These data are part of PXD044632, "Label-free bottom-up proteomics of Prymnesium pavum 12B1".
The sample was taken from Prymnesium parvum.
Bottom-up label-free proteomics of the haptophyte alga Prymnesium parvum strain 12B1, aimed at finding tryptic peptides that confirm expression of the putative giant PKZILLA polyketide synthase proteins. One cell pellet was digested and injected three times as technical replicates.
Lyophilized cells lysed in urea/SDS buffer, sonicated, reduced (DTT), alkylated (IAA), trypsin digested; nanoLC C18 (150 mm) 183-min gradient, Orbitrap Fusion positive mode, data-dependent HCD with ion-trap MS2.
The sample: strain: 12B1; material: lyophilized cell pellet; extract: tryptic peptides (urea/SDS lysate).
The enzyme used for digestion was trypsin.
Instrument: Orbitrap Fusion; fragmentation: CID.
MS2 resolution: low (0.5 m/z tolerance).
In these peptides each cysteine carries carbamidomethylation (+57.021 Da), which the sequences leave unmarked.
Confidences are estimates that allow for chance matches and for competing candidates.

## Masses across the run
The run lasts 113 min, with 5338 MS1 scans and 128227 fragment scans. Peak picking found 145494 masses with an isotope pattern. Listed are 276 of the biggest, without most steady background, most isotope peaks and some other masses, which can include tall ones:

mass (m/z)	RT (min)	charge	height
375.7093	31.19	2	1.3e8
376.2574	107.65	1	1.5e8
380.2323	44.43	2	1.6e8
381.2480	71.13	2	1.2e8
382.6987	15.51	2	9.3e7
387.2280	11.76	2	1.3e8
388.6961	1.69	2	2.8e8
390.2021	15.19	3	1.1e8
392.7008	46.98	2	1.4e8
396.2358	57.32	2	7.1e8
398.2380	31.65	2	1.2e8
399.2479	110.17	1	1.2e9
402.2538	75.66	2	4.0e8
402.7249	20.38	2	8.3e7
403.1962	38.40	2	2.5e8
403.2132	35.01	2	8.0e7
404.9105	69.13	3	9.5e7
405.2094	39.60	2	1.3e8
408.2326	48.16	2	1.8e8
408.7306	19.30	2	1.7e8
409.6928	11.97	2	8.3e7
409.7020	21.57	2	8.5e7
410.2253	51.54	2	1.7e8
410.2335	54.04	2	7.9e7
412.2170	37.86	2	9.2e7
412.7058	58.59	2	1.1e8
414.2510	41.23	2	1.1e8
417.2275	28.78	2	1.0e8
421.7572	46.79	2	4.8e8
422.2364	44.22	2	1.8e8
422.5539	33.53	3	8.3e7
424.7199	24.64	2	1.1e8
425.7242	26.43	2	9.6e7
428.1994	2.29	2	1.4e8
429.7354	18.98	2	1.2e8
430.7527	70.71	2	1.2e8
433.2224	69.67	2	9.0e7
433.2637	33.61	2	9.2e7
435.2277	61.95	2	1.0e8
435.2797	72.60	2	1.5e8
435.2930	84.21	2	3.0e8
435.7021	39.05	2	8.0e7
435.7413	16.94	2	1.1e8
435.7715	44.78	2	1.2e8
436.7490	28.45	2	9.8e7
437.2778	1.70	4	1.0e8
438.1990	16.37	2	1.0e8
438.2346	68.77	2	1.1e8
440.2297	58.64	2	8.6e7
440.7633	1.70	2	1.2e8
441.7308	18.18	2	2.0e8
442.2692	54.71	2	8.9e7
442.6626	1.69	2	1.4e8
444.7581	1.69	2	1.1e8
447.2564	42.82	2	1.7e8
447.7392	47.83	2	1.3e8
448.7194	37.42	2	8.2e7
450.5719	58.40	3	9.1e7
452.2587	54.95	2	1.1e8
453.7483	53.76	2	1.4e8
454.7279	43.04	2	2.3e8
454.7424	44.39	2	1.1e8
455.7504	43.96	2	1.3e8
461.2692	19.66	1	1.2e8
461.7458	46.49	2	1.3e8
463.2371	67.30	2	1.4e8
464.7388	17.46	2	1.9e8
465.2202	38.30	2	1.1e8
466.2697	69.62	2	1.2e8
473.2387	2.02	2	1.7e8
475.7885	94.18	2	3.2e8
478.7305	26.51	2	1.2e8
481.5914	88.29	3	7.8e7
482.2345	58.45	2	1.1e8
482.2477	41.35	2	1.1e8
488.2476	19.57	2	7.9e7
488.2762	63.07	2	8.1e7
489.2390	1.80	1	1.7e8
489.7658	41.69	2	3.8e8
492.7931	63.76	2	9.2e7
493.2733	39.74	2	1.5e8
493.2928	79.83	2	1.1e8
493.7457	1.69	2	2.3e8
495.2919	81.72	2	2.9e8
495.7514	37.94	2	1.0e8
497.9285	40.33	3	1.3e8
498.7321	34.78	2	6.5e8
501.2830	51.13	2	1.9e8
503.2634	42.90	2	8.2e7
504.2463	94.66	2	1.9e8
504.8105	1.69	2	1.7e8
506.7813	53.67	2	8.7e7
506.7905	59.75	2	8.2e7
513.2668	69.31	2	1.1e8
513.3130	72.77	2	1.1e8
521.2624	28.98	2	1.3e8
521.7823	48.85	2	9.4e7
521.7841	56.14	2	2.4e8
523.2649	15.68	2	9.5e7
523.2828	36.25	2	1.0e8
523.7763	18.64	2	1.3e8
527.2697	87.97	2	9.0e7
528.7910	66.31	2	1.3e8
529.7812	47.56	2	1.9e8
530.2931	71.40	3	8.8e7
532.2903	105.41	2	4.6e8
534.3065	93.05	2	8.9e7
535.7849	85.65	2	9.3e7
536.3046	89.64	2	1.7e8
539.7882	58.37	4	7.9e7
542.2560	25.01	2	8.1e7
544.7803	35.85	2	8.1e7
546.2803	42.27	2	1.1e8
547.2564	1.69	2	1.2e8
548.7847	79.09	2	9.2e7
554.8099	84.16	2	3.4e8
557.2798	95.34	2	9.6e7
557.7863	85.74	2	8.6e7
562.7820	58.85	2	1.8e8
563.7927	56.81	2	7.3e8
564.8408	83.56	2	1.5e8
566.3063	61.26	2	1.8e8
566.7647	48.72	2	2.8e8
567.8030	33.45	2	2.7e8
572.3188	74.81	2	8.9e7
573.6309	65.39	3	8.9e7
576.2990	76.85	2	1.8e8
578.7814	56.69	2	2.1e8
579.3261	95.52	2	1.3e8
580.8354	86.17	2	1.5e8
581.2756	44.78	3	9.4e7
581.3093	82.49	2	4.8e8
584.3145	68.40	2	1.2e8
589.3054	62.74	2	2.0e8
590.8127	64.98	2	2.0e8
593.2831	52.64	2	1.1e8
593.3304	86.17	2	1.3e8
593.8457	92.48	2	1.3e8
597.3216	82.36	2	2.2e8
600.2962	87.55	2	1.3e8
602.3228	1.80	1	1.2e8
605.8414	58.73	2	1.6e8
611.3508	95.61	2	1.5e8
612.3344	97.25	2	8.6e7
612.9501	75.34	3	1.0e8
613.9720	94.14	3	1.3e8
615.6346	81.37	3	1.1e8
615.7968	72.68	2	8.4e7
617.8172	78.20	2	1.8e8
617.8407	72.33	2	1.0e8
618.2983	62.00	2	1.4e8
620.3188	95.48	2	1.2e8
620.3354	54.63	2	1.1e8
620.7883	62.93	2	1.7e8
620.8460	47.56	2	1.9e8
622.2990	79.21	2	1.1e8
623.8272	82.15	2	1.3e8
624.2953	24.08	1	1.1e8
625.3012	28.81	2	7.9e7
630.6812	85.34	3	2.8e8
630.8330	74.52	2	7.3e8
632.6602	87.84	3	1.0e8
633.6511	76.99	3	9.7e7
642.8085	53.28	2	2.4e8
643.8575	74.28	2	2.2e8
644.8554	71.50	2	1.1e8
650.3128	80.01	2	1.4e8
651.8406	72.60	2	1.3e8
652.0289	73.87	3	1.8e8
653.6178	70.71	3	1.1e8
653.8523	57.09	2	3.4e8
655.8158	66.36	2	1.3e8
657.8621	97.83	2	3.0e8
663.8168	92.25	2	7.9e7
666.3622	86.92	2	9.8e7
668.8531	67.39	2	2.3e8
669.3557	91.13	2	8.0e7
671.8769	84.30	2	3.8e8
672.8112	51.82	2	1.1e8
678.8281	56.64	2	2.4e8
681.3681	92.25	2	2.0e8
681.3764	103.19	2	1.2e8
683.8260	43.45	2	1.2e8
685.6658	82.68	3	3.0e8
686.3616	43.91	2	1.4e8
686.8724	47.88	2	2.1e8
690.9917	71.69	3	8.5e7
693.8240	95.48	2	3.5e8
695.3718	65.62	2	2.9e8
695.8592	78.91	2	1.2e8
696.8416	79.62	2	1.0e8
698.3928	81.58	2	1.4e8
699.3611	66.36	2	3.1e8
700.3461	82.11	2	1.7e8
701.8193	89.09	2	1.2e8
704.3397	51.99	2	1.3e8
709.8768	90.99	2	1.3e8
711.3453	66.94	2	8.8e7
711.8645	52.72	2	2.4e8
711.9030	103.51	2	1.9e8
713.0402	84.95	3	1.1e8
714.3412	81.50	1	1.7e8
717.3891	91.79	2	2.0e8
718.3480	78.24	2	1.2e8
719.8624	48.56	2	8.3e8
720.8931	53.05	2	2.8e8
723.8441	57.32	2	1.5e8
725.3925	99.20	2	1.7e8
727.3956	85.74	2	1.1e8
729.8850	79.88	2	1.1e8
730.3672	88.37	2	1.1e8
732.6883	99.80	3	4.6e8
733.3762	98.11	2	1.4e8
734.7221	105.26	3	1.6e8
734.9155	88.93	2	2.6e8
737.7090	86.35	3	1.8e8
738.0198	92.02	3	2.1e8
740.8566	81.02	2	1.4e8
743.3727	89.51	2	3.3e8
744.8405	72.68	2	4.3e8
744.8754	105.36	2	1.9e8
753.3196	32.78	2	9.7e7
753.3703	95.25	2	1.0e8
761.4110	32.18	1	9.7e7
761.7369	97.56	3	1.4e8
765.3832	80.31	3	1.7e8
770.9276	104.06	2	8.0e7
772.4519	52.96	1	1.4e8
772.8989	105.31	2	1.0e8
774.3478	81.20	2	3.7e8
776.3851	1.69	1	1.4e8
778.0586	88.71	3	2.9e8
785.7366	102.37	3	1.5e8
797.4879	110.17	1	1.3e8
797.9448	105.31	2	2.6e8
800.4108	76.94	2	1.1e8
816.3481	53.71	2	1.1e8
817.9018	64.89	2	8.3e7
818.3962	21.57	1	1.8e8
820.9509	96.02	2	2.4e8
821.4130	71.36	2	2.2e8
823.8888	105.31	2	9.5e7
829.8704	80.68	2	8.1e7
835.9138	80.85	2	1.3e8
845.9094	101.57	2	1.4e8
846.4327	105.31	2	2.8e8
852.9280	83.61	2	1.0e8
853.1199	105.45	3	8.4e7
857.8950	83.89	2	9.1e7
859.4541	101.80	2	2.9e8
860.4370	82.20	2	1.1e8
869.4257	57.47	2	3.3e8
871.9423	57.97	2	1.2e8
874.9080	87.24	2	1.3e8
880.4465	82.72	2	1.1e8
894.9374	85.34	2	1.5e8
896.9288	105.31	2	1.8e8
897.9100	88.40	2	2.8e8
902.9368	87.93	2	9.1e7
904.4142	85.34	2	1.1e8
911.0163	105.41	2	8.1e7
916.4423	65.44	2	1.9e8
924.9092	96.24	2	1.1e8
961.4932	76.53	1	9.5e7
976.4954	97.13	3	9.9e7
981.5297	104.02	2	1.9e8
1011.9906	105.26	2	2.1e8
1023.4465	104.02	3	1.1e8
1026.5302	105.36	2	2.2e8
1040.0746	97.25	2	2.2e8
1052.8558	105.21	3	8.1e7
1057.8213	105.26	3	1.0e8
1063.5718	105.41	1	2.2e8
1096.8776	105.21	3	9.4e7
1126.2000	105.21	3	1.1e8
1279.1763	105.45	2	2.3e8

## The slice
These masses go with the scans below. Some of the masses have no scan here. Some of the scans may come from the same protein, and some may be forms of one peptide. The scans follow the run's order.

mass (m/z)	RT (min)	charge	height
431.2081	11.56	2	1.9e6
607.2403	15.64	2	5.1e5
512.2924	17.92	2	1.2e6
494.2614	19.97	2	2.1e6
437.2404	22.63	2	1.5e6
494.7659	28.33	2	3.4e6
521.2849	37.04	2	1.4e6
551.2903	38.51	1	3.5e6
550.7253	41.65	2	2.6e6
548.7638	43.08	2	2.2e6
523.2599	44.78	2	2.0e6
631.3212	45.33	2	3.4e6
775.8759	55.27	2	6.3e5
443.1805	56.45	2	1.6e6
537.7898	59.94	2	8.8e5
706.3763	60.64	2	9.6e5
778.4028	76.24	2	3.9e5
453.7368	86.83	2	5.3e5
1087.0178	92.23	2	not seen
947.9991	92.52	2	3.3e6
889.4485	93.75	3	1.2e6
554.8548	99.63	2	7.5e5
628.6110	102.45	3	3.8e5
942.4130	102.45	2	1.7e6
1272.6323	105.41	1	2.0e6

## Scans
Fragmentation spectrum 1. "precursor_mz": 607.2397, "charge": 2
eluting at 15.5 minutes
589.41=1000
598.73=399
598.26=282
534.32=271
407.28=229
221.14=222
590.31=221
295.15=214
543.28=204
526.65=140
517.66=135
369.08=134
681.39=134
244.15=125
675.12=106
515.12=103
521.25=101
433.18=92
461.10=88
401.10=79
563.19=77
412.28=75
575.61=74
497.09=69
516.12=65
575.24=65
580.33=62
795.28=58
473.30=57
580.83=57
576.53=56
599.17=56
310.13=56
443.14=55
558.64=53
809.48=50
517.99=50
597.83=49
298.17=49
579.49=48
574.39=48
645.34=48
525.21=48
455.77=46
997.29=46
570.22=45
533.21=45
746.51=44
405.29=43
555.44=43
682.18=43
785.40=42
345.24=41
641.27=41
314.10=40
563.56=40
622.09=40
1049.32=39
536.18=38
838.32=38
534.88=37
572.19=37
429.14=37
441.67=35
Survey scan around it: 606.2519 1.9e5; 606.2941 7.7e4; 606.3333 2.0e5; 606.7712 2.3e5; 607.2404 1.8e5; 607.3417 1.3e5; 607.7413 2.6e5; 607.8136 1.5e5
Likeliest peptide: ESDSNCNPYK 99%
Source protein: Apple domain-containing protein (AB1Y20_009732, A0AB34K2C5)
Peak annotations: prec-H2O++ at 598.73; y3+ at 407.28; y5+ at 681.39; b6-H2O+ at 675.12; b5-H2O+ at 515.12; y4+ at 521.25; b4-H2O+ at 401.10; y6+ at 795.28; y2+ at 310.13; b5+ at 533.21; b3-H2O+ at 314.10; b9-H2O+ at 1049.32

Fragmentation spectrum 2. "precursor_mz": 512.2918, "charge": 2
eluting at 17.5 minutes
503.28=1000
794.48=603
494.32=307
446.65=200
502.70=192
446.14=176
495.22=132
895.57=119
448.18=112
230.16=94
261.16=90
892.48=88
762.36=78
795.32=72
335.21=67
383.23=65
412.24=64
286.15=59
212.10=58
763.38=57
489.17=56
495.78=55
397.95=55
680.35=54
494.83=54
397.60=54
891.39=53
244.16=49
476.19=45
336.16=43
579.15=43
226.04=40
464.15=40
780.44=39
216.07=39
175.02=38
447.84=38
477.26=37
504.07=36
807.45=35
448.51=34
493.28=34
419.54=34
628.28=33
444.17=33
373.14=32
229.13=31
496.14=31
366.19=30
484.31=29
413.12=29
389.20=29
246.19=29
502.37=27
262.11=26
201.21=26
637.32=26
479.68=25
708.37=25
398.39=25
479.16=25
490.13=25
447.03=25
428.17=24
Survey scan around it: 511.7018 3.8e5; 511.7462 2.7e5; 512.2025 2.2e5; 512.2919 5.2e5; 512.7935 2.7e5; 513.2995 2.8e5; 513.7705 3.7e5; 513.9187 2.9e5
Likeliest peptide: KTPADVPAPK 99%
Source protein: Receptor expression-enhancing protein (AB1Y20_001525, A0AB34K8G8)
Peak annotations: prec-H2O++ at 503.28; y8+ at 794.48; y5-NH3+ at 494.32; y9+ at 895.57; y9++ at 448.18; b2+ at 230.16; b8-H2O+ at 762.36; y8+ iso1 at 795.32; y4+ at 412.24; b2-H2O+ at 212.10; y7-NH3+ at 680.35; y2+ at 244.16; b8+ at 780.44

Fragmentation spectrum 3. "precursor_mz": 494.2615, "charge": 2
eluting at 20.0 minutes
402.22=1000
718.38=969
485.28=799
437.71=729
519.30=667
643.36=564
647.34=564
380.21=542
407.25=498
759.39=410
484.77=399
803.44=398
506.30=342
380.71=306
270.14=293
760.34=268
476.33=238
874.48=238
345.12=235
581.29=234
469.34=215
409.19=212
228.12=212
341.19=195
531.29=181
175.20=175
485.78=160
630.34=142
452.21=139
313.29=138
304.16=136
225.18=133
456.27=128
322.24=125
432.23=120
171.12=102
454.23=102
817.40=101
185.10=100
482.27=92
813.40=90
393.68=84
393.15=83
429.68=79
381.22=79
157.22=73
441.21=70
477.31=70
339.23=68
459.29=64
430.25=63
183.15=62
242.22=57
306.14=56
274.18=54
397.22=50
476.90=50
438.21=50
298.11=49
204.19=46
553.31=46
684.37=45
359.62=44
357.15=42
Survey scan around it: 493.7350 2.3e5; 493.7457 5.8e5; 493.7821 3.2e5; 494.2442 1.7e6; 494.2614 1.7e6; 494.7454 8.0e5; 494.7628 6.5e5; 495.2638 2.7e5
Likeliest peptide: LGVAQSQER 99%
Source protein: Peptidase A1 domain-containing protein (AB1Y20_001545, A0AB34K8Y9)
Peak annotations: y6+ at 718.38; prec-H2O++ at 485.28; y8++ at 437.71; y4+ at 519.30; y5+ at 647.34; b3+ at 270.14; y8+ at 874.48; b5+ at 469.34; y7++ at 409.19; b4+ at 341.19; y1+ at 175.20; y5-NH3+ at 630.34; b5-NH3+ at 452.21; a4+ at 313.29; y2+ at 304.16; y3+ at 432.23; b2+ at 171.12; y7+ at 817.40; b8+ at 813.40; y1-H2O+ at 157.22; a3+ at 242.22; b7+ at 684.37; y6++ at 359.62

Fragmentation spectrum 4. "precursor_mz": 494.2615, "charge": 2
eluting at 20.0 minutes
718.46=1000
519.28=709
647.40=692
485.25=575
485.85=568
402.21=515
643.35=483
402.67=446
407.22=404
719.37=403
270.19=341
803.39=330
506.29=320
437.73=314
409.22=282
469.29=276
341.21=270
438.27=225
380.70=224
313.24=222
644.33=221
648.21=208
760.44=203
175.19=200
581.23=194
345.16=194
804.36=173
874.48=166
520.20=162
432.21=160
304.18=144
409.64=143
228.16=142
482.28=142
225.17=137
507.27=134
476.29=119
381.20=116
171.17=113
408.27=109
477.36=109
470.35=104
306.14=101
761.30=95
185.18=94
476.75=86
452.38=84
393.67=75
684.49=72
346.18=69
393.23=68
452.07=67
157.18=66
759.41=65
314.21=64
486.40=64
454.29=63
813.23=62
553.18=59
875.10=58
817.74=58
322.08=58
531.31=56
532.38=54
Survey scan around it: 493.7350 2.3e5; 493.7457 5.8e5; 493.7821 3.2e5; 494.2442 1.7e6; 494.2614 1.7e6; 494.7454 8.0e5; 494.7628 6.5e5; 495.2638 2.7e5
The same precursor as scan 3 and at about the same time. The peaks in common include that scan's y2+, y3+, y4+, y5+, y6+, y7++, y8+ and y8++.
Likeliest peptide: LGVAQSQER 99%
Source protein: Peptidase A1 domain-containing protein (AB1Y20_001545, A0AB34K8Y9)
Peak annotations: y6+ at 718.46; y4+ at 519.28; y5+ at 647.40; prec-H2O++ at 485.25; y6+ iso1 at 719.37; b3+ at 270.19; y8++ at 437.73; y7++ at 409.22; b5+ at 469.29; b4+ at 341.21; a4+ at 313.24; y5+ iso1 at 648.21; y1+ at 175.19; y8+ at 874.48; y4+ iso1 at 520.20; y3+ at 432.21; y2+ at 304.18; b2+ at 171.17; b5+ iso1 at 470.35; b7+ at 684.49; y1-H2O+ at 157.18

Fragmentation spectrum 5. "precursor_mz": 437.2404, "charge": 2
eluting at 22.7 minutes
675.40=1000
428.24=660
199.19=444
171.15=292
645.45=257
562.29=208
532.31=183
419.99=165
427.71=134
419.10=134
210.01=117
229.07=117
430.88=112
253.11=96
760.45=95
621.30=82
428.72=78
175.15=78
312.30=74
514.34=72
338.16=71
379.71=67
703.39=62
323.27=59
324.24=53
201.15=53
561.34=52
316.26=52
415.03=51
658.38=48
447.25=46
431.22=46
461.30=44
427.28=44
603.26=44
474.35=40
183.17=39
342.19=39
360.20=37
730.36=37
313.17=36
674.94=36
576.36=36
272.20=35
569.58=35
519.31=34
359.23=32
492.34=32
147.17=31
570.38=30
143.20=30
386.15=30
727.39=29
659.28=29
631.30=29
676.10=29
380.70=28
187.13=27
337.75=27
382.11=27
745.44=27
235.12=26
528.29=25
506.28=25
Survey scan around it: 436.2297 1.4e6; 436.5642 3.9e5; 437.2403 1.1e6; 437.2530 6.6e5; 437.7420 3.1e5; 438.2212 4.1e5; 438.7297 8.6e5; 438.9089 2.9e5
Likeliest peptide: VVIDSNAR 98%
Source protein: Fungal lipase-type domain-containing protein (AB1Y20_021389, A0AB34JJM3)
Peak annotations: y6+ at 675.40; prec-H2O++ at 428.24; b2+ at 199.19; a2+ at 171.15; y5+ at 562.29; y1+ at 175.15; b3+ at 312.30; b5+ at 514.34; y6-NH3+ at 658.38; y4+ at 447.25; b4+ at 427.28; y3-H2O+ at 342.19; y3+ at 360.20

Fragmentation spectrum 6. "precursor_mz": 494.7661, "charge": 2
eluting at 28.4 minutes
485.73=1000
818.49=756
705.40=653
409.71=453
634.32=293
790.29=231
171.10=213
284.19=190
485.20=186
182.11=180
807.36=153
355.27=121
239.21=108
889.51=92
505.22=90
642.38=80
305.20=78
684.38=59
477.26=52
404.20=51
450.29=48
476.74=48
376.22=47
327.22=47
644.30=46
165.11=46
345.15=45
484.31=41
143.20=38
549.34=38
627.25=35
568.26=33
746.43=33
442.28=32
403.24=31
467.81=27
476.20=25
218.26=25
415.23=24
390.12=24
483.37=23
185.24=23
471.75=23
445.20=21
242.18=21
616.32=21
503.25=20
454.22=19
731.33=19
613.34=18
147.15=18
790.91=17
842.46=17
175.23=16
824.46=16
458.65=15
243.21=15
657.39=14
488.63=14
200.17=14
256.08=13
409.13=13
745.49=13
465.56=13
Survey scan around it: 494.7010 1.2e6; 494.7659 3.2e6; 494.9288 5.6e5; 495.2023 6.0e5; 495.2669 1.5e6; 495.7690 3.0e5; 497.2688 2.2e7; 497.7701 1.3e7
Likeliest peptide: VAIAEEASAK 99%
Source protein: DFDF domain-containing protein (AB1Y20_005389, A0AB34J635)
Peak annotations: prec-H2O++ at 485.73; y8+ at 818.49; y7+ at 705.40; y8++ at 409.71; y6+ at 634.32; b2+ at 171.10; b3+ at 284.19; b4+ at 355.27; y9+ at 889.51; y5+ at 505.22; y3+ at 305.20; b7+ at 684.38; y4+ at 376.22; a4+ at 327.22; b5+ at 484.31; a2+ at 143.20; y2+ at 218.26; y6-H2O+ at 616.32; b6+ at 613.34; y1+ at 147.15; b9+ at 842.46; b9-H2O+ at 824.46

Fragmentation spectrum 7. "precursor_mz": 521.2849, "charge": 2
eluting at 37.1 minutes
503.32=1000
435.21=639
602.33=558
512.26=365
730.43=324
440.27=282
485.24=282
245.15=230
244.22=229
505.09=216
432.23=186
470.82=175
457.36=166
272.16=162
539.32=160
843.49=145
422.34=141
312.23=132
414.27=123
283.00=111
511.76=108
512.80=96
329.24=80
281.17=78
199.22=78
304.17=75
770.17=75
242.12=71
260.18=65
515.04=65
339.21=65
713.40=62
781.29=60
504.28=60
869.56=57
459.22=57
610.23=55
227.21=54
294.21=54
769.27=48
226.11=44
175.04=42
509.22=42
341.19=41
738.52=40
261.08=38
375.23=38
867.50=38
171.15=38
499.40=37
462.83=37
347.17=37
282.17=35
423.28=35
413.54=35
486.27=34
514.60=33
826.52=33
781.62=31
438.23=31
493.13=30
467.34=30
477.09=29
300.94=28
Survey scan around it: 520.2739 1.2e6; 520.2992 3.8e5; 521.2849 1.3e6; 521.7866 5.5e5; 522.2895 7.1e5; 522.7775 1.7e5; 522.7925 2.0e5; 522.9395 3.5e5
Likeliest peptide: TPLQVAQER 99%
Source protein: Palmitoyltransferase (AB1Y20_004225, A0AB34J732)
Peak annotations: y4+ at 503.32; y5+ at 602.33; prec-H2O++ at 512.26; y6+ at 730.43; b4+ at 440.27; y4-H2O+ at 485.24; y3+ at 432.23; y8++ at 470.82; b5+ at 539.32; y7+ at 843.49; y7++ or b4-H2O+ at 422.34; b3+ at 312.23; y3-H2O+ at 414.27; b2+ at 199.22; y2+ at 304.17; y6-NH3+ at 713.40; y4+ iso1 at 504.28; b3-H2O+ at 294.21; y1+ at 175.04; b7+ at 738.52; b8+ at 867.50; a2+ at 171.15; y7-NH3+ at 826.52

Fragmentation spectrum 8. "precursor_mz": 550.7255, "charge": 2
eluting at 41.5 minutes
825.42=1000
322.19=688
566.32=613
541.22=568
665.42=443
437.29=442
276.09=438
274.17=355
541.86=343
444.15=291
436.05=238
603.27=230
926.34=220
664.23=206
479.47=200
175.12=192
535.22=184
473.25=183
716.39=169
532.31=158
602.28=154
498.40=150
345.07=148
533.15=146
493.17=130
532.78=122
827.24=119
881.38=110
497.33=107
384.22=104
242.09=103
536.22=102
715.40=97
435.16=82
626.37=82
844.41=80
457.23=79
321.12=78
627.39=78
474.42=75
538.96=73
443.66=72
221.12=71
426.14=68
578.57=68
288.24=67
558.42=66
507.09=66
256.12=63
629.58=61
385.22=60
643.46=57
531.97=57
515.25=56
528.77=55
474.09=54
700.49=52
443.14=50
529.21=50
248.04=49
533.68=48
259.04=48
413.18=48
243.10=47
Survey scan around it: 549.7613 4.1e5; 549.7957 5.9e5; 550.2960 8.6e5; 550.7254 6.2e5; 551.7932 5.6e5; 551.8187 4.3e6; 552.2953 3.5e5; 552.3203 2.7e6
Likeliest peptide: DCCVEYVR 99%
Source protein: Apple domain-containing protein (AB1Y20_009732, A0AB34K2C5)
Peak annotations: y6+ at 825.42; y4+ at 566.32; y5+ at 665.42; y3+ at 437.29; b2+ at 276.09; y2+ at 274.17; prec-H2O++ at 541.86; b3+ at 436.05; b7+ at 926.34; b5+ at 664.23; y1+ at 175.12; b4+ at 535.22; y7++ at 493.17; b6+ at 827.24; y2-H2O+ at 256.12; a2+ at 248.04; y6++ at 413.18

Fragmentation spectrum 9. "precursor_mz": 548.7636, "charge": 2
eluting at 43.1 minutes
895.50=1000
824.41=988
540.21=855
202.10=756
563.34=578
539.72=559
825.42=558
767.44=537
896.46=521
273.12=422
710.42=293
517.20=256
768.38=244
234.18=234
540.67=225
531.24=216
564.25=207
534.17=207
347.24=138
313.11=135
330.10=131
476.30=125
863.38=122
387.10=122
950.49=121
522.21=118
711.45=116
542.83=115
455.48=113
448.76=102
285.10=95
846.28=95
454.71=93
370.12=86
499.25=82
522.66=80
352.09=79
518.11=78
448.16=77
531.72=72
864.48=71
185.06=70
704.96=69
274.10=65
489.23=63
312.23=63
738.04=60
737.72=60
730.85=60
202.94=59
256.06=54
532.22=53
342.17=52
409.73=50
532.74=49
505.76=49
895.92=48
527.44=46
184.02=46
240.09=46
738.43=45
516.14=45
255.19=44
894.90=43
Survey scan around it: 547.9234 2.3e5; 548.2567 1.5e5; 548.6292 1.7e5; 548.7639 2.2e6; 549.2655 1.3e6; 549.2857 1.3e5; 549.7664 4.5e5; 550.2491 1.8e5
Likeliest peptide: SNAGGFSELSK 99%
Source protein: Apple domain-containing protein (AB1Y20_009732, A0AB34K2C5)
Peak annotations: y9+ at 895.50; y8+ at 824.41; prec-H2O++ at 540.21; b2+ at 202.10; y5+ at 563.34; y8+ iso1 at 825.42; y7+ at 767.44; b3+ at 273.12; y6+ at 710.42; b6-NH3+ at 517.20; y7+ iso1 at 768.38; y2+ at 234.18; y5+ iso1 at 564.25; b6+ at 534.17; y3+ at 347.24; b4-NH3+ at 313.11; b4+ at 330.10; y4+ at 476.30; b9+ at 863.38; b5+ at 387.10; b10+ at 950.49; y6+ iso1 at 711.45; b9-NH3+ at 846.28; b5-NH3+ at 370.12; b6-NH3+ iso1 at 518.11; b9+ iso1 at 864.48; b2-NH3+ at 185.06; b4-H2O+ at 312.23; b3-NH3+ at 256.06; b2-H2O+ at 184.02; b6-H2O+ at 516.14; b3-H2O+ at 255.19

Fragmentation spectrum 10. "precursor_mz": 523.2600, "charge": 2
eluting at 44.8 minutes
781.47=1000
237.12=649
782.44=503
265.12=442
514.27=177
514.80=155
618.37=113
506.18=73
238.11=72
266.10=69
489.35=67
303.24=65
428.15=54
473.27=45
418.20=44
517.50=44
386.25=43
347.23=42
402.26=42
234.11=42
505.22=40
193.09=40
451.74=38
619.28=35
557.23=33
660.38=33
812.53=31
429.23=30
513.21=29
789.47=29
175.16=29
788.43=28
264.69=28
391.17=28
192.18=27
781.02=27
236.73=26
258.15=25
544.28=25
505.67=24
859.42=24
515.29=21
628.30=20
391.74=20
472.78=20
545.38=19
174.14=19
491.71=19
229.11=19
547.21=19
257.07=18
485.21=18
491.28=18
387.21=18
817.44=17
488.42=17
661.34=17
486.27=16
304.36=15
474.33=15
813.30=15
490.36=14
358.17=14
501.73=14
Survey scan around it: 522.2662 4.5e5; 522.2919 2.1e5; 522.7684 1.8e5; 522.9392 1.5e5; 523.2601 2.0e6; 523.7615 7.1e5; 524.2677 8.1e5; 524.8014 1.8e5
Likeliest peptide: TYYEAAISK 99%
Source protein: Apple domain-containing protein (AB1Y20_009732, A0AB34K2C5)
Peak annotations: y7+ at 781.47; a2+ at 237.12; y7+ iso1 at 782.44; b2+ at 265.12; prec-H2O++ at 514.27; y6+ at 618.37; y5+ at 489.35; b3+ at 428.15; y4+ at 418.20; y3+ at 347.23; y2+ at 234.11; y6+ iso1 at 619.28; b4+ at 557.23; b7+ at 812.53; y7++ at 391.17; b5+ at 628.30; y8++ at 472.78; y5+ iso1 at 490.36

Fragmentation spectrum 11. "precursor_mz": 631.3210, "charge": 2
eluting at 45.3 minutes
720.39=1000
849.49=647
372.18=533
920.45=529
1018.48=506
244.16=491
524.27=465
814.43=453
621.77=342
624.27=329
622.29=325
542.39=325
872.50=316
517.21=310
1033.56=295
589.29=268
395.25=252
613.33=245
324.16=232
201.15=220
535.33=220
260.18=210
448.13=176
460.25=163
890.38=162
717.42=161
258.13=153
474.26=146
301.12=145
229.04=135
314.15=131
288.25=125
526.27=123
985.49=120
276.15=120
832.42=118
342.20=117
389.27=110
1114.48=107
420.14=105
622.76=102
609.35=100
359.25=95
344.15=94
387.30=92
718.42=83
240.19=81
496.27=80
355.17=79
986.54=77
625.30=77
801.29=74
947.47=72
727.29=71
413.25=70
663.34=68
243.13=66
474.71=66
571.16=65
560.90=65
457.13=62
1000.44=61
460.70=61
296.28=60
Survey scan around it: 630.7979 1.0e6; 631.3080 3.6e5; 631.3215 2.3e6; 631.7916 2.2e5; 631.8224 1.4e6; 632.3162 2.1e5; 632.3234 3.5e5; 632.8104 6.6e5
Likeliest peptide: EVLAEGQYQPK 99%
Source protein: Glutathione reductase (AB1Y20_022870, A0AB34JC49)
Peak annotations: y6+ at 720.39; y7+ at 849.49; y3+ at 372.18; y8+ at 920.45; b9+ at 1018.48; y2+ at 244.16; b5-H2O+ at 524.27; prec-H2O++ at 622.29; b5+ at 542.39; b8-H2O+ at 872.50; y9++ or y4-H2O+ at 517.21; y9+ at 1033.56; b4-H2O+ at 395.25; b3-H2O+ at 324.16; a2+ at 201.15; y4+ at 535.33; b8+ at 890.38; b2+ at 229.04; a3+ at 314.15; y7-NH3+ at 832.42; b3+ at 342.20; y3-NH3+ at 355.17; b7+ at 727.29; b4+ at 413.25; y5+ at 663.34; b9-H2O+ at 1000.44; y8++ at 460.70

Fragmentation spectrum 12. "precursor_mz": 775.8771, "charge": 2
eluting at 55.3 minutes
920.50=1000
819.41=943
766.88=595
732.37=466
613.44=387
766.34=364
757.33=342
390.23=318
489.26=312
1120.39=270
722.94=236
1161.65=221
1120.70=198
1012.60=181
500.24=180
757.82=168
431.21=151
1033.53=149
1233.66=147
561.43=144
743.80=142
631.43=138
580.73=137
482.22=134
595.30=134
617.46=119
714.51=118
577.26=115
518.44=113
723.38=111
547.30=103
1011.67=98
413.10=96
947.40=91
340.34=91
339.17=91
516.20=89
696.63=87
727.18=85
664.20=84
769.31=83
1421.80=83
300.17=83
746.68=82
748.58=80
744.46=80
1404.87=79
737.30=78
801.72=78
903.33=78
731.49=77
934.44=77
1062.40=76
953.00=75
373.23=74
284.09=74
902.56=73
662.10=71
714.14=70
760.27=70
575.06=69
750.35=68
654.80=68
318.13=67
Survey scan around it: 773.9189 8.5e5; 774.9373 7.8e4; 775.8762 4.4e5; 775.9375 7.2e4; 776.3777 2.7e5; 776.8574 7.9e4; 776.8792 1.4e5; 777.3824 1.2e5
Likeliest peptide: TSELSLTSDQVNEK 99%
Source protein: Heterokaryon incompatibility domain-containing protein (AB1Y20_020064, A0AB34JSL2)
Peak annotations: y8+ at 920.50; y7+ at 819.41; prec-H2O++ at 766.88; y6+ or b7+ at 732.37; b6-H2O+ at 613.44; y3+ at 390.23; y4+ at 489.26; b11+ at 1161.65; y10+ at 1120.70; b5-H2O+ at 500.24; b4+ at 431.21; y9+ at 1033.53; y11+ at 1233.66; b6+ at 631.43; y5+ or y11++ at 617.46; b3-H2O+ at 300.17; b13+ at 1404.87; y8-NH3+ at 903.33; b9+ at 934.44; b10+ at 1062.40; y3-NH3+ at 373.23; y8-H2O+ at 902.56; b3+ at 318.13

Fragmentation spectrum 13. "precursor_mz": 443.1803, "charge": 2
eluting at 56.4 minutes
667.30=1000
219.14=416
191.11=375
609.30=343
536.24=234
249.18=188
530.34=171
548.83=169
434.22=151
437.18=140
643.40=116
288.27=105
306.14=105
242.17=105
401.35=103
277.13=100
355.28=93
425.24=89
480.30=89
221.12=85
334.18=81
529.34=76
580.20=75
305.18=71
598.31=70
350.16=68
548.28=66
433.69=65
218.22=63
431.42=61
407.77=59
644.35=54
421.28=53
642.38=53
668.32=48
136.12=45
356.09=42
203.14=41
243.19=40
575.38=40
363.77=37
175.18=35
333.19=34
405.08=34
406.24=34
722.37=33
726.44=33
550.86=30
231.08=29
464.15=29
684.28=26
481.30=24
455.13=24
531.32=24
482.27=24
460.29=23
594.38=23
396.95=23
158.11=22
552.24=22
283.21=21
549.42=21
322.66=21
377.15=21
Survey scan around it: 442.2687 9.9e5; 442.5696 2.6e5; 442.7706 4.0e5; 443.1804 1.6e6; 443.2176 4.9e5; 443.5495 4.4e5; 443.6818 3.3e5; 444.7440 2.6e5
Likeliest peptide: AFMDDMR 99%
Source protein: DFDF domain-containing protein (AB1Y20_005389, A0AB34J635)
Peak annotations: y5+ at 667.30; b2+ at 219.14; a2+ at 191.11; y4+ at 536.24; prec-H2O++ at 434.22; a4+ at 437.18; y2-H2O+ at 288.27; y2+ at 306.14; y5++ at 334.18; b5+ at 580.20; b3+ at 350.16; y3+ at 421.28; y5+ iso1 at 668.32; y1+ at 175.18; y1-NH3+ at 158.11; a5+ at 552.24

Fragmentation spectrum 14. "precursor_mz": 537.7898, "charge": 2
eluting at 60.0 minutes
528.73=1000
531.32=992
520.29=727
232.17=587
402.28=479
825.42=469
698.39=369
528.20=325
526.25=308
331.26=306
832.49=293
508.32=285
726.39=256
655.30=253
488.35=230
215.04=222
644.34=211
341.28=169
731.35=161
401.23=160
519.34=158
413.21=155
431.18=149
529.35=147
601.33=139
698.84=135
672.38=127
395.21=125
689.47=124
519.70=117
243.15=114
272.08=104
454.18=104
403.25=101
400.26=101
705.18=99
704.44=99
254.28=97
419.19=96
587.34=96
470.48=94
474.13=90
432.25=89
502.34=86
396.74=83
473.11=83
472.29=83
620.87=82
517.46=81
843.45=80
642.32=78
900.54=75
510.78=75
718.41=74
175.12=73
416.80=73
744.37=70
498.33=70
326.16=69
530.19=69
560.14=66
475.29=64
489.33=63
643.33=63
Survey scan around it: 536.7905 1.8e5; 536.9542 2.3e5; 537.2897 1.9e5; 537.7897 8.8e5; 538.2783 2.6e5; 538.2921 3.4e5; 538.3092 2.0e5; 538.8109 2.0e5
Likeliest peptide: ELTSLEAVGR 99%
Source protein: Heterokaryon incompatibility domain-containing protein (AB1Y20_020064, A0AB34JSL2)
Peak annotations: prec-H2O++ at 528.73; y5+ at 531.32; y2+ at 232.17; y4+ at 402.28; b8-H2O+ at 825.42; b5-H2O+ at 526.25; y3+ at 331.26; y8+ at 832.49; b7-H2O+ at 726.39; b6-H2O+ at 655.30; y2-NH3+ or a2+ at 215.04; y6+ at 644.34; y7+ at 731.35; b4-H2O+ at 413.21; b4+ at 431.18; b2+ at 243.15; b8+ at 843.45; b9+ at 900.54; y1+ at 175.12; y8++ at 416.80; b7+ at 744.37; b3-H2O+ at 326.16

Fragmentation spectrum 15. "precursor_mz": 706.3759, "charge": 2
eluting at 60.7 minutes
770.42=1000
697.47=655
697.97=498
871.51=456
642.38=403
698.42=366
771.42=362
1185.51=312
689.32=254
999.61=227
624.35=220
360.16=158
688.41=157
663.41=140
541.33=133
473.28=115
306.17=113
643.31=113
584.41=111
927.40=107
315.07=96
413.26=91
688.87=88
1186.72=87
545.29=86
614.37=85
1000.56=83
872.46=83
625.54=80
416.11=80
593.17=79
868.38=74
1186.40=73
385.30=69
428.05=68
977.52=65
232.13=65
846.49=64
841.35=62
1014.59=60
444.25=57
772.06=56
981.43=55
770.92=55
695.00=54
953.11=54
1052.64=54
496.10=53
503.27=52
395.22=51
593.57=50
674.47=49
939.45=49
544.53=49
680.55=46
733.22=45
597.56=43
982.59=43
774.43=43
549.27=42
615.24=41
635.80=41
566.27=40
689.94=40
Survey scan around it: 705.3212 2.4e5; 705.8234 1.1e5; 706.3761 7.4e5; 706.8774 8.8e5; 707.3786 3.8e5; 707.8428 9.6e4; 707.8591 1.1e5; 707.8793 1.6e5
Likeliest peptide: LIGEQTPEALQGR 99%
Source protein: Palmitoyltransferase (AB1Y20_004225, A0AB34J732)
Peak annotations: y7+ at 770.42; prec-H2O++ at 697.47; y8+ at 871.51; b6+ at 642.38; y11+ at 1185.51; y9+ at 999.61; b6-H2O+ at 624.35; y3+ at 360.16; b5+ at 541.33; y4+ at 473.28; b6+ iso1 at 643.31; y11-H2O++ at 584.41; b4+ at 413.26; a6+ at 614.37; y9+ iso1 at 1000.56; y8+ iso1 at 872.46; b6-H2O+ iso1 at 625.54; b8+ at 868.38; y11+ iso1 at 1186.40; a4+ at 385.30; y2+ at 232.13; b10+ at 1052.64; b4-H2O+ at 395.22; b9+ at 939.45

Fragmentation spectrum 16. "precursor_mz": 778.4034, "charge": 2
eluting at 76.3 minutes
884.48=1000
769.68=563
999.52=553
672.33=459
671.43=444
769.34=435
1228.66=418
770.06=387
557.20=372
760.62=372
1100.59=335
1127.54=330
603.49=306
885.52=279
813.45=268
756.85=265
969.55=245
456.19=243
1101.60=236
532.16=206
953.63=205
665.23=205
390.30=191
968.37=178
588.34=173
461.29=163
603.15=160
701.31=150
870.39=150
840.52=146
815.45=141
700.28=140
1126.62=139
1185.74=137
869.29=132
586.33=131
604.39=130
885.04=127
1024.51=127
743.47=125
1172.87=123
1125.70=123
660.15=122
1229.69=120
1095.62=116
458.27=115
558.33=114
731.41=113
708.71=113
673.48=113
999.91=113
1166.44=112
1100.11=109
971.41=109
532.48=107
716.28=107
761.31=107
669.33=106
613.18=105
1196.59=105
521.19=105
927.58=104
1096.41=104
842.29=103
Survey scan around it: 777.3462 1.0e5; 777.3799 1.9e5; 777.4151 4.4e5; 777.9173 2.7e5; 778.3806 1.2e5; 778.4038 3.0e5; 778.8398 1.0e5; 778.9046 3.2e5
Likeliest peptide: DVIGATDPALAAAGSAR 99%
Source protein: Nucleoside-diphosphate kinase (AB1Y20_021598, A0AB34JL33)
Peak annotations: y10+ at 884.48; prec-H2O++ at 769.68; y11+ at 999.52; b7+ at 672.33; y15++ at 671.43; y14+ at 1228.66; b6+ at 557.20; y12+ at 1100.59; y7+ at 603.49; b5+ at 456.19; y12+ iso1 at 1101.60; y6+ at 532.16; b10+ at 953.63; y4+ at 390.30; y5+ at 461.29; b9+ at 840.52; y7-NH3+ or y13++ at 586.33; y7+ iso1 at 604.39; b11+ at 1024.51; y14+ iso1 at 1229.69; b12+ at 1095.62; b6+ iso1 at 558.33; b7+ iso1 at 673.48; b13+ at 1166.44; y8+ at 716.28

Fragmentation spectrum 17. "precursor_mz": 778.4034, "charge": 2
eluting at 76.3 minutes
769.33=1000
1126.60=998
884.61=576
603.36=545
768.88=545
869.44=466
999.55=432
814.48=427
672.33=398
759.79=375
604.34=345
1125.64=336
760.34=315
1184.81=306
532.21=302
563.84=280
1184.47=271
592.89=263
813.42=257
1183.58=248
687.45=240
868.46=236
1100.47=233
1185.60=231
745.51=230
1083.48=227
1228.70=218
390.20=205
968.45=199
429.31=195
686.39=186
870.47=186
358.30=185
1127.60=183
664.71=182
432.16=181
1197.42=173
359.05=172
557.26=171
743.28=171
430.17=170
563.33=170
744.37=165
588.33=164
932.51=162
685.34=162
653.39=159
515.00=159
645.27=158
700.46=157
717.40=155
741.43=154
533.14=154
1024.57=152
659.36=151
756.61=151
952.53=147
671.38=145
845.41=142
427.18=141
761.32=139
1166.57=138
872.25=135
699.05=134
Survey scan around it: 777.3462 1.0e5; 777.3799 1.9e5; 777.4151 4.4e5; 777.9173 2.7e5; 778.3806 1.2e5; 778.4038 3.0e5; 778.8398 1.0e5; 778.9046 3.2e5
Same precursor as scan 16 and at about the same time. Shared peaks include scan 16's y4+, y6+, y7+, y10+, y11+, y12+, y14+ and y15++.
Likeliest peptide: DVIGATDPALAAAGSAR 99%
Source protein: Nucleoside-diphosphate kinase (AB1Y20_021598, A0AB34JL33)
Peak annotations: y10+ at 884.61; y7+ at 603.36; y11+ at 999.55; b7+ at 672.33; y6+ at 532.21; y12+ at 1100.47; y12-NH3+ at 1083.48; y14+ at 1228.70; y4+ at 390.20; b6+ at 557.26; b11+ at 1024.57; y15++ at 671.38; b13+ at 1166.57

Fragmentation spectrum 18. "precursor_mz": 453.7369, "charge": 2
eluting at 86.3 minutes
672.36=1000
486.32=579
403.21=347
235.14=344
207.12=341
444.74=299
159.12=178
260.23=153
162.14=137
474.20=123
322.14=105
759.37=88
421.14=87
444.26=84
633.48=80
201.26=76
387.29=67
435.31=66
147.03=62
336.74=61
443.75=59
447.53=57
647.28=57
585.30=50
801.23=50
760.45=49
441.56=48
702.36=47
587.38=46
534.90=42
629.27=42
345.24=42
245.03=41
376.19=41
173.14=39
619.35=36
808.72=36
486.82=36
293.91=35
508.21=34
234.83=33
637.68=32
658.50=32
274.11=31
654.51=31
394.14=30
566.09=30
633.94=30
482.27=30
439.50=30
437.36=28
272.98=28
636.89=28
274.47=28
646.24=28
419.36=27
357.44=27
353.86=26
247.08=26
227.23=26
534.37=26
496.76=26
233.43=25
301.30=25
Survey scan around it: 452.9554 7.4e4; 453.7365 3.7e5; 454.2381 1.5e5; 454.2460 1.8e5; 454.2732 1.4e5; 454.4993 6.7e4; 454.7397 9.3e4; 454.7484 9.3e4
Likeliest peptide: FSWPEIK 98%
Source protein: Glutathione reductase (AB1Y20_022870, A0AB34JC49)
Peak annotations: y5+ at 672.36; y4+ at 486.32; b3-H2O+ at 403.21; b2+ at 235.14; a2+ at 207.12; prec-H2O++ at 444.74; Imm-W at 159.12; y2+ at 260.23; y6+ at 759.37; b3+ at 421.14; y1+ at 147.03; b5+ at 647.28; b5-H2O+ at 629.27

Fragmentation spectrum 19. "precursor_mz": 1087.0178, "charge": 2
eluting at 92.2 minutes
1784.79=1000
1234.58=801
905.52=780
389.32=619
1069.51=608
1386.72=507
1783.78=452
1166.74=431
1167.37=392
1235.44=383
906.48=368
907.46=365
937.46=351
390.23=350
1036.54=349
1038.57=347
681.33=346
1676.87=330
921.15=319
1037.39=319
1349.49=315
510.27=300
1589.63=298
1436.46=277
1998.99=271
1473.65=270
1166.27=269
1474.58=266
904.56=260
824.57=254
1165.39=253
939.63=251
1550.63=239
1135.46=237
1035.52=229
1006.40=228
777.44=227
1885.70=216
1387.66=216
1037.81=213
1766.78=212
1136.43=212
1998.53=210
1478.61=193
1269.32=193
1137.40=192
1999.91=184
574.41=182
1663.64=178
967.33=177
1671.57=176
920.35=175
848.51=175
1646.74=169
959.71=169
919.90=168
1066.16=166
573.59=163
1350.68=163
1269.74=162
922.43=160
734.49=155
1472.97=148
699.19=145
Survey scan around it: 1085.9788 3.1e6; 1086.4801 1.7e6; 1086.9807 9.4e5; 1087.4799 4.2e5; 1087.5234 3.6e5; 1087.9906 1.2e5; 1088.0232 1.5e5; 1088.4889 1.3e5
Likeliest peptide: AVLLLLNSDPAECNTEEER 99%
Source protein: Heterokaryon incompatibility domain-containing protein (AB1Y20_020064, A0AB34JSL2)
Peak annotations: y10+ at 1234.58; y10+ iso1 at 1235.44; y7+ at 937.46; b10+ at 1036.54; y11+ at 1349.49; b5+ at 510.27; y12+ at 1436.46; b18+ at 1998.99; b8+ at 824.57; b9+ at 939.63; y13+ at 1550.63; y6+ at 777.44; b18+ iso1 at 1999.91; y14+ at 1663.64; y7-NH3+ at 920.35; y8+ at 1066.16; y11+ iso1 at 1350.68; b9-NH3+ at 922.43

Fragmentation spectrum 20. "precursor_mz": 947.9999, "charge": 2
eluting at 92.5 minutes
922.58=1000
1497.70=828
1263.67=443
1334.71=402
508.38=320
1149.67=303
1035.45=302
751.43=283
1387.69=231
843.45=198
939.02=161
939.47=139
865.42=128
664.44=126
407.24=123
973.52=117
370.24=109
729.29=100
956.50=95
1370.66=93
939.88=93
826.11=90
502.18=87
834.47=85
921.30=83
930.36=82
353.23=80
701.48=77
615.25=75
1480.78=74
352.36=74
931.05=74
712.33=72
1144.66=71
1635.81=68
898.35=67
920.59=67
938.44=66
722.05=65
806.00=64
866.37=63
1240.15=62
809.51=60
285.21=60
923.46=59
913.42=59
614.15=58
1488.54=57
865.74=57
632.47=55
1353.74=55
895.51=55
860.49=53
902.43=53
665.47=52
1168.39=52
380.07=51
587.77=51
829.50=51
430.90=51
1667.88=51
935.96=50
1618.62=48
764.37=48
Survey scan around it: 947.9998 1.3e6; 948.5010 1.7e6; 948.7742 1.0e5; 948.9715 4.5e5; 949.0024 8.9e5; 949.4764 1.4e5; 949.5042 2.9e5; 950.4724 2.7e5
Likeliest peptide: LNGIYANNLGNSGVTFIK 99%
Source protein: Glutathione reductase (AB1Y20_022870, A0AB34JC49)
Peak annotations: y9+ at 922.58; y14+ at 1497.70; y12+ at 1263.67; y13+ at 1334.71; y4+ at 508.38; y11+ at 1149.67; y10+ at 1035.45; y7+ at 751.43; b14+ at 1387.69; b8-NH3+ at 843.45; prec-H2O++ at 939.02; y8+ at 865.42; y6+ at 664.44; y3+ at 407.24; b9+ at 973.52; a4+ at 370.24; b7-NH3+ at 729.29; b9-NH3+ at 956.50; b14-NH3+ at 1370.66; y16++ at 834.47; b6-NH3+ at 615.25; y14-NH3+ at 1480.78; b11+ at 1144.66; b16+ at 1635.81; y15++ at 806.00; b3+ at 285.21; y9+ iso1 at 923.46; b8+ at 860.49; y6+ iso1 at 665.47; y16+ at 1667.88

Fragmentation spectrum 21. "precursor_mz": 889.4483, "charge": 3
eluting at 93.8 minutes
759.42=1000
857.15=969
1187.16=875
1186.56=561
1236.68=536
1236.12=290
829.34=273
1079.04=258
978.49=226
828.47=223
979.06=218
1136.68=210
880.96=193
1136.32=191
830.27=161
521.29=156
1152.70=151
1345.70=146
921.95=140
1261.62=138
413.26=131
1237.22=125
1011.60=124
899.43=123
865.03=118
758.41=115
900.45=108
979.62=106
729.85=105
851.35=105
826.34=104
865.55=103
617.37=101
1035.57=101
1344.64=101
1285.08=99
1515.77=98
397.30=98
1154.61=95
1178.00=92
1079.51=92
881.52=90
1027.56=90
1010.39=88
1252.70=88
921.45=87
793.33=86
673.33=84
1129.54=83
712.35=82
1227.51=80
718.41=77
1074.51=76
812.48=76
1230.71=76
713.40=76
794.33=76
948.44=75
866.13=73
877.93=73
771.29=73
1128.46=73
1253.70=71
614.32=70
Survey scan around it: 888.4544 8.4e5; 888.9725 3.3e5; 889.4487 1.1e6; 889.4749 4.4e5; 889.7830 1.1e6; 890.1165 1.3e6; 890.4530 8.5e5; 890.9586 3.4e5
Likeliest peptide: VPVTDSLNLAAAGIDTTQAGHICVDK 99%
Source protein: Glutathione reductase (AB1Y20_022870, A0AB34JC49)
Peak annotations: y23++ at 1186.56; y16++ at 829.34; y7+ at 828.47; y4+ at 521.29; b12+ at 1152.70; y8+ at 899.43; y13++ at 729.85; b8+ at 826.34; y5-NH3+ at 617.37; y12+ at 1344.64; b4+ at 397.30; y8-H2O+ at 881.52; y9+ at 1027.56; y18++ or b9-H2O+ at 921.45; y15++ at 793.33; b7+ at 712.35; b20++ at 948.44; y6+ at 771.29; y10+ at 1128.46; y18+++ at 614.32

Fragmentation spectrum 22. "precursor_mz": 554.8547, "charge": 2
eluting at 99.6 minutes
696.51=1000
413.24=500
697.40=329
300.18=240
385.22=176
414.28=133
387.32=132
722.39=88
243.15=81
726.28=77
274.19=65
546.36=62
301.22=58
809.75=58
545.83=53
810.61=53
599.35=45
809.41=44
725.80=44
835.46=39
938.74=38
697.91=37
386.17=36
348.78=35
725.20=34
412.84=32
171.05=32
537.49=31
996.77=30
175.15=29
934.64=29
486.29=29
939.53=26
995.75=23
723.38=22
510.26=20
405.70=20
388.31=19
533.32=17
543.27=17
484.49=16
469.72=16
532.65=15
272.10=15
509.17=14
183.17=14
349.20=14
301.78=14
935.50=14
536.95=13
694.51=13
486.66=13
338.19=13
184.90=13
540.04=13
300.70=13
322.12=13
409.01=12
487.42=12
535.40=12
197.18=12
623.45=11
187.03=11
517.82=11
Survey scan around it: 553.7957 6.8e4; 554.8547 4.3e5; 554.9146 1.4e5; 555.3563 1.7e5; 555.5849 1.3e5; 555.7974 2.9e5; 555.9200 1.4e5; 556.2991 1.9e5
Likeliest peptide: LGELPLVLVR 99%
Source protein: Glycoside hydrolase family 31 protein (AB1Y20_015457, A0AB34JXT5)
Peak annotations: y6+ at 696.51; b4+ at 413.24; y6+ iso1 at 697.40; b3+ at 300.18; a4+ at 385.22; b4+ iso1 at 414.28; y3+ at 387.32; b7+ at 722.39; y2+ at 274.19; y7+ at 809.75; prec-H2O++ at 545.83; y5+ at 599.35; b8+ at 835.46; y8+ at 938.74; y6++ at 348.78; b2+ at 171.05; y1+ at 175.15; b9+ at 934.64; y4+ at 486.29; y9+ at 995.75; b7+ iso1 at 723.38; b5+ at 510.26; y3+ iso1 at 388.31; b9+ iso1 at 935.50

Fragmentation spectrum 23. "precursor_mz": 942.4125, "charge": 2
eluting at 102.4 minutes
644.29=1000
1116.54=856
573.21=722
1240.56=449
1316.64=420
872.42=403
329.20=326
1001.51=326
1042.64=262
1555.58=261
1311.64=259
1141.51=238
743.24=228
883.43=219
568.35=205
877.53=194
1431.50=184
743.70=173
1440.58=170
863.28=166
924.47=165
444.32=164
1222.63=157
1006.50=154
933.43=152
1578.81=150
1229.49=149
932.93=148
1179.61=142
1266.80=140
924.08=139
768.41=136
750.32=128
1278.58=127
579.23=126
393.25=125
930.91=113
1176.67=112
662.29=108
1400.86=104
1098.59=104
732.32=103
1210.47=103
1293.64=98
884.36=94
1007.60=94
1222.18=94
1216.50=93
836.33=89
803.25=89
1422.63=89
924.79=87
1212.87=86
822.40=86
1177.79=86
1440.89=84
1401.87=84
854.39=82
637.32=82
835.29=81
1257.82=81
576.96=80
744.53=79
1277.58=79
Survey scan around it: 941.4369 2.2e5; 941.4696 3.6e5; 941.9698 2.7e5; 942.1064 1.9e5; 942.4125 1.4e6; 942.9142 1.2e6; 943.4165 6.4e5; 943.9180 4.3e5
Likeliest peptide: SAFFDSLDEEVAEDGPR 99%
Source protein: DFDF domain-containing protein (AB1Y20_005389, A0AB34J635)
Peak annotations: y6+ at 644.29; y10+ at 1116.54; y5+ at 573.21; b11+ at 1240.56; y12+ at 1316.64; y8+ at 872.42; y3+ at 329.20; y9+ at 1001.51; b14+ at 1555.58; b12+ at 1311.64; b10+ at 1141.51; b8+ at 883.43; b5+ at 568.35; b13+ at 1440.58; y4+ at 444.32; b11-H2O+ at 1222.63; prec-H2O++ at 933.43; y14+ at 1578.81; y11+ at 1229.49; b7+ at 768.41; b7-H2O+ at 750.32; b12-H2O+ at 1293.64; b8+ iso1 at 884.36; b13-H2O+ at 1422.63; y8-H2O+ or y15-H2O++ at 854.39; b6-H2O+ at 637.32

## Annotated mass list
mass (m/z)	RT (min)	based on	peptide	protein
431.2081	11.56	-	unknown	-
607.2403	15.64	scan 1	ESDSNCNPYK	Apple domain-containing protein (A0AB34K2C5)
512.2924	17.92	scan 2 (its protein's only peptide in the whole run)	KTPADVPAPK	Receptor expression-enhancing protein (A0AB34K8G8) (rests on one peptide)
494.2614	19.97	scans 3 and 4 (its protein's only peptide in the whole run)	LGVAQSQER	Peptidase A1 domain-containing protein (A0AB34K8Y9) (rests on one peptide)
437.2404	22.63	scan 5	VVIDSNAR	Fungal lipase-type domain-containing protein (A0AB34JJM3)
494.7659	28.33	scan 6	VAIAEEASAK	DFDF domain-containing protein (A0AB34J635)
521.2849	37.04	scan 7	TPLQVAQER	Palmitoyltransferase (A0AB34J732)
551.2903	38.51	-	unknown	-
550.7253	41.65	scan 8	DCCVEYVR	Apple domain-containing protein (A0AB34K2C5)
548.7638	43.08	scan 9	SNAGGFSELSK	Apple domain-containing protein (A0AB34K2C5)
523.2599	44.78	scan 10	TYYEAAISK	Apple domain-containing protein (A0AB34K2C5)
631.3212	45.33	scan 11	EVLAEGQYQPK	Glutathione reductase (A0AB34JC49)
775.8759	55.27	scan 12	TSELSLTSDQVNEK	Heterokaryon incompatibility domain-containing protein (A0AB34JSL2)
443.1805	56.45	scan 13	AFMDDMR	DFDF domain-containing protein (A0AB34J635)
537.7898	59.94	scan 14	ELTSLEAVGR	Heterokaryon incompatibility domain-containing protein (A0AB34JSL2)
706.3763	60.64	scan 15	LIGEQTPEALQGR	Palmitoyltransferase (A0AB34J732)
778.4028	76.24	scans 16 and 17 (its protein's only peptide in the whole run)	DVIGATDPALAAAGSAR	Nucleoside-diphosphate kinase (A0AB34JL33) (rests on one peptide)
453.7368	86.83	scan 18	FSWPEIK	Glutathione reductase (A0AB34JC49)
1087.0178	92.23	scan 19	AVLLLLNSDPAECNTEEER	Heterokaryon incompatibility domain-containing protein (A0AB34JSL2)
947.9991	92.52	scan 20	LNGIYANNLGNSGVTFIK	Glutathione reductase (A0AB34JC49)
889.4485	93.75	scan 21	VPVTDSLNLAAAGIDTTQAGHICVDK	Glutathione reductase (A0AB34JC49)
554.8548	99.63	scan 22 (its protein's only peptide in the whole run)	LGELPLVLVR	Glycoside hydrolase family 31 protein (A0AB34JXT5) (rests on one peptide)
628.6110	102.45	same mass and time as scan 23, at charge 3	SAFFDSLDEEVAEDGPR	DFDF domain-containing protein (A0AB34J635)
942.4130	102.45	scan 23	SAFFDSLDEEVAEDGPR	DFDF domain-containing protein (A0AB34J635)
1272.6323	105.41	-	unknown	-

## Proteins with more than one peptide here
- Scans 1, 8, 9 and 10: 4 peptides of Apple domain-containing protein (AB1Y20_009732, A0AB34K2C5). These scans cover residues 143-152, 338-356 and 368-376 of its 572 residues.
- Scans 6, 13 and 23: 3 peptides of DFDF domain-containing protein (AB1Y20_005389, A0AB34J635). These scans cover residues 247-256, 265-281 and 285-291 of its 426 residues.
- Scans 7 and 15: 2 peptides of Palmitoyltransferase (AB1Y20_004225, A0AB34J732). These scans cover residues 86-98 and 274-282 of its 594 residues.
- Scans 11, 18, 20 and 21: 4 peptides of Glutathione reductase (AB1Y20_022870, A0AB34JC49). These scans cover residues 114-120, 130-147, 298-323 and 420-430 of its 505 residues.
- Scans 12, 14 and 19: 3 peptides of Heterokaryon incompatibility domain-containing protein (AB1Y20_020064, A0AB34JSL2). These scans cover residues 163-181, 218-227 and 289-302 of its 697 residues.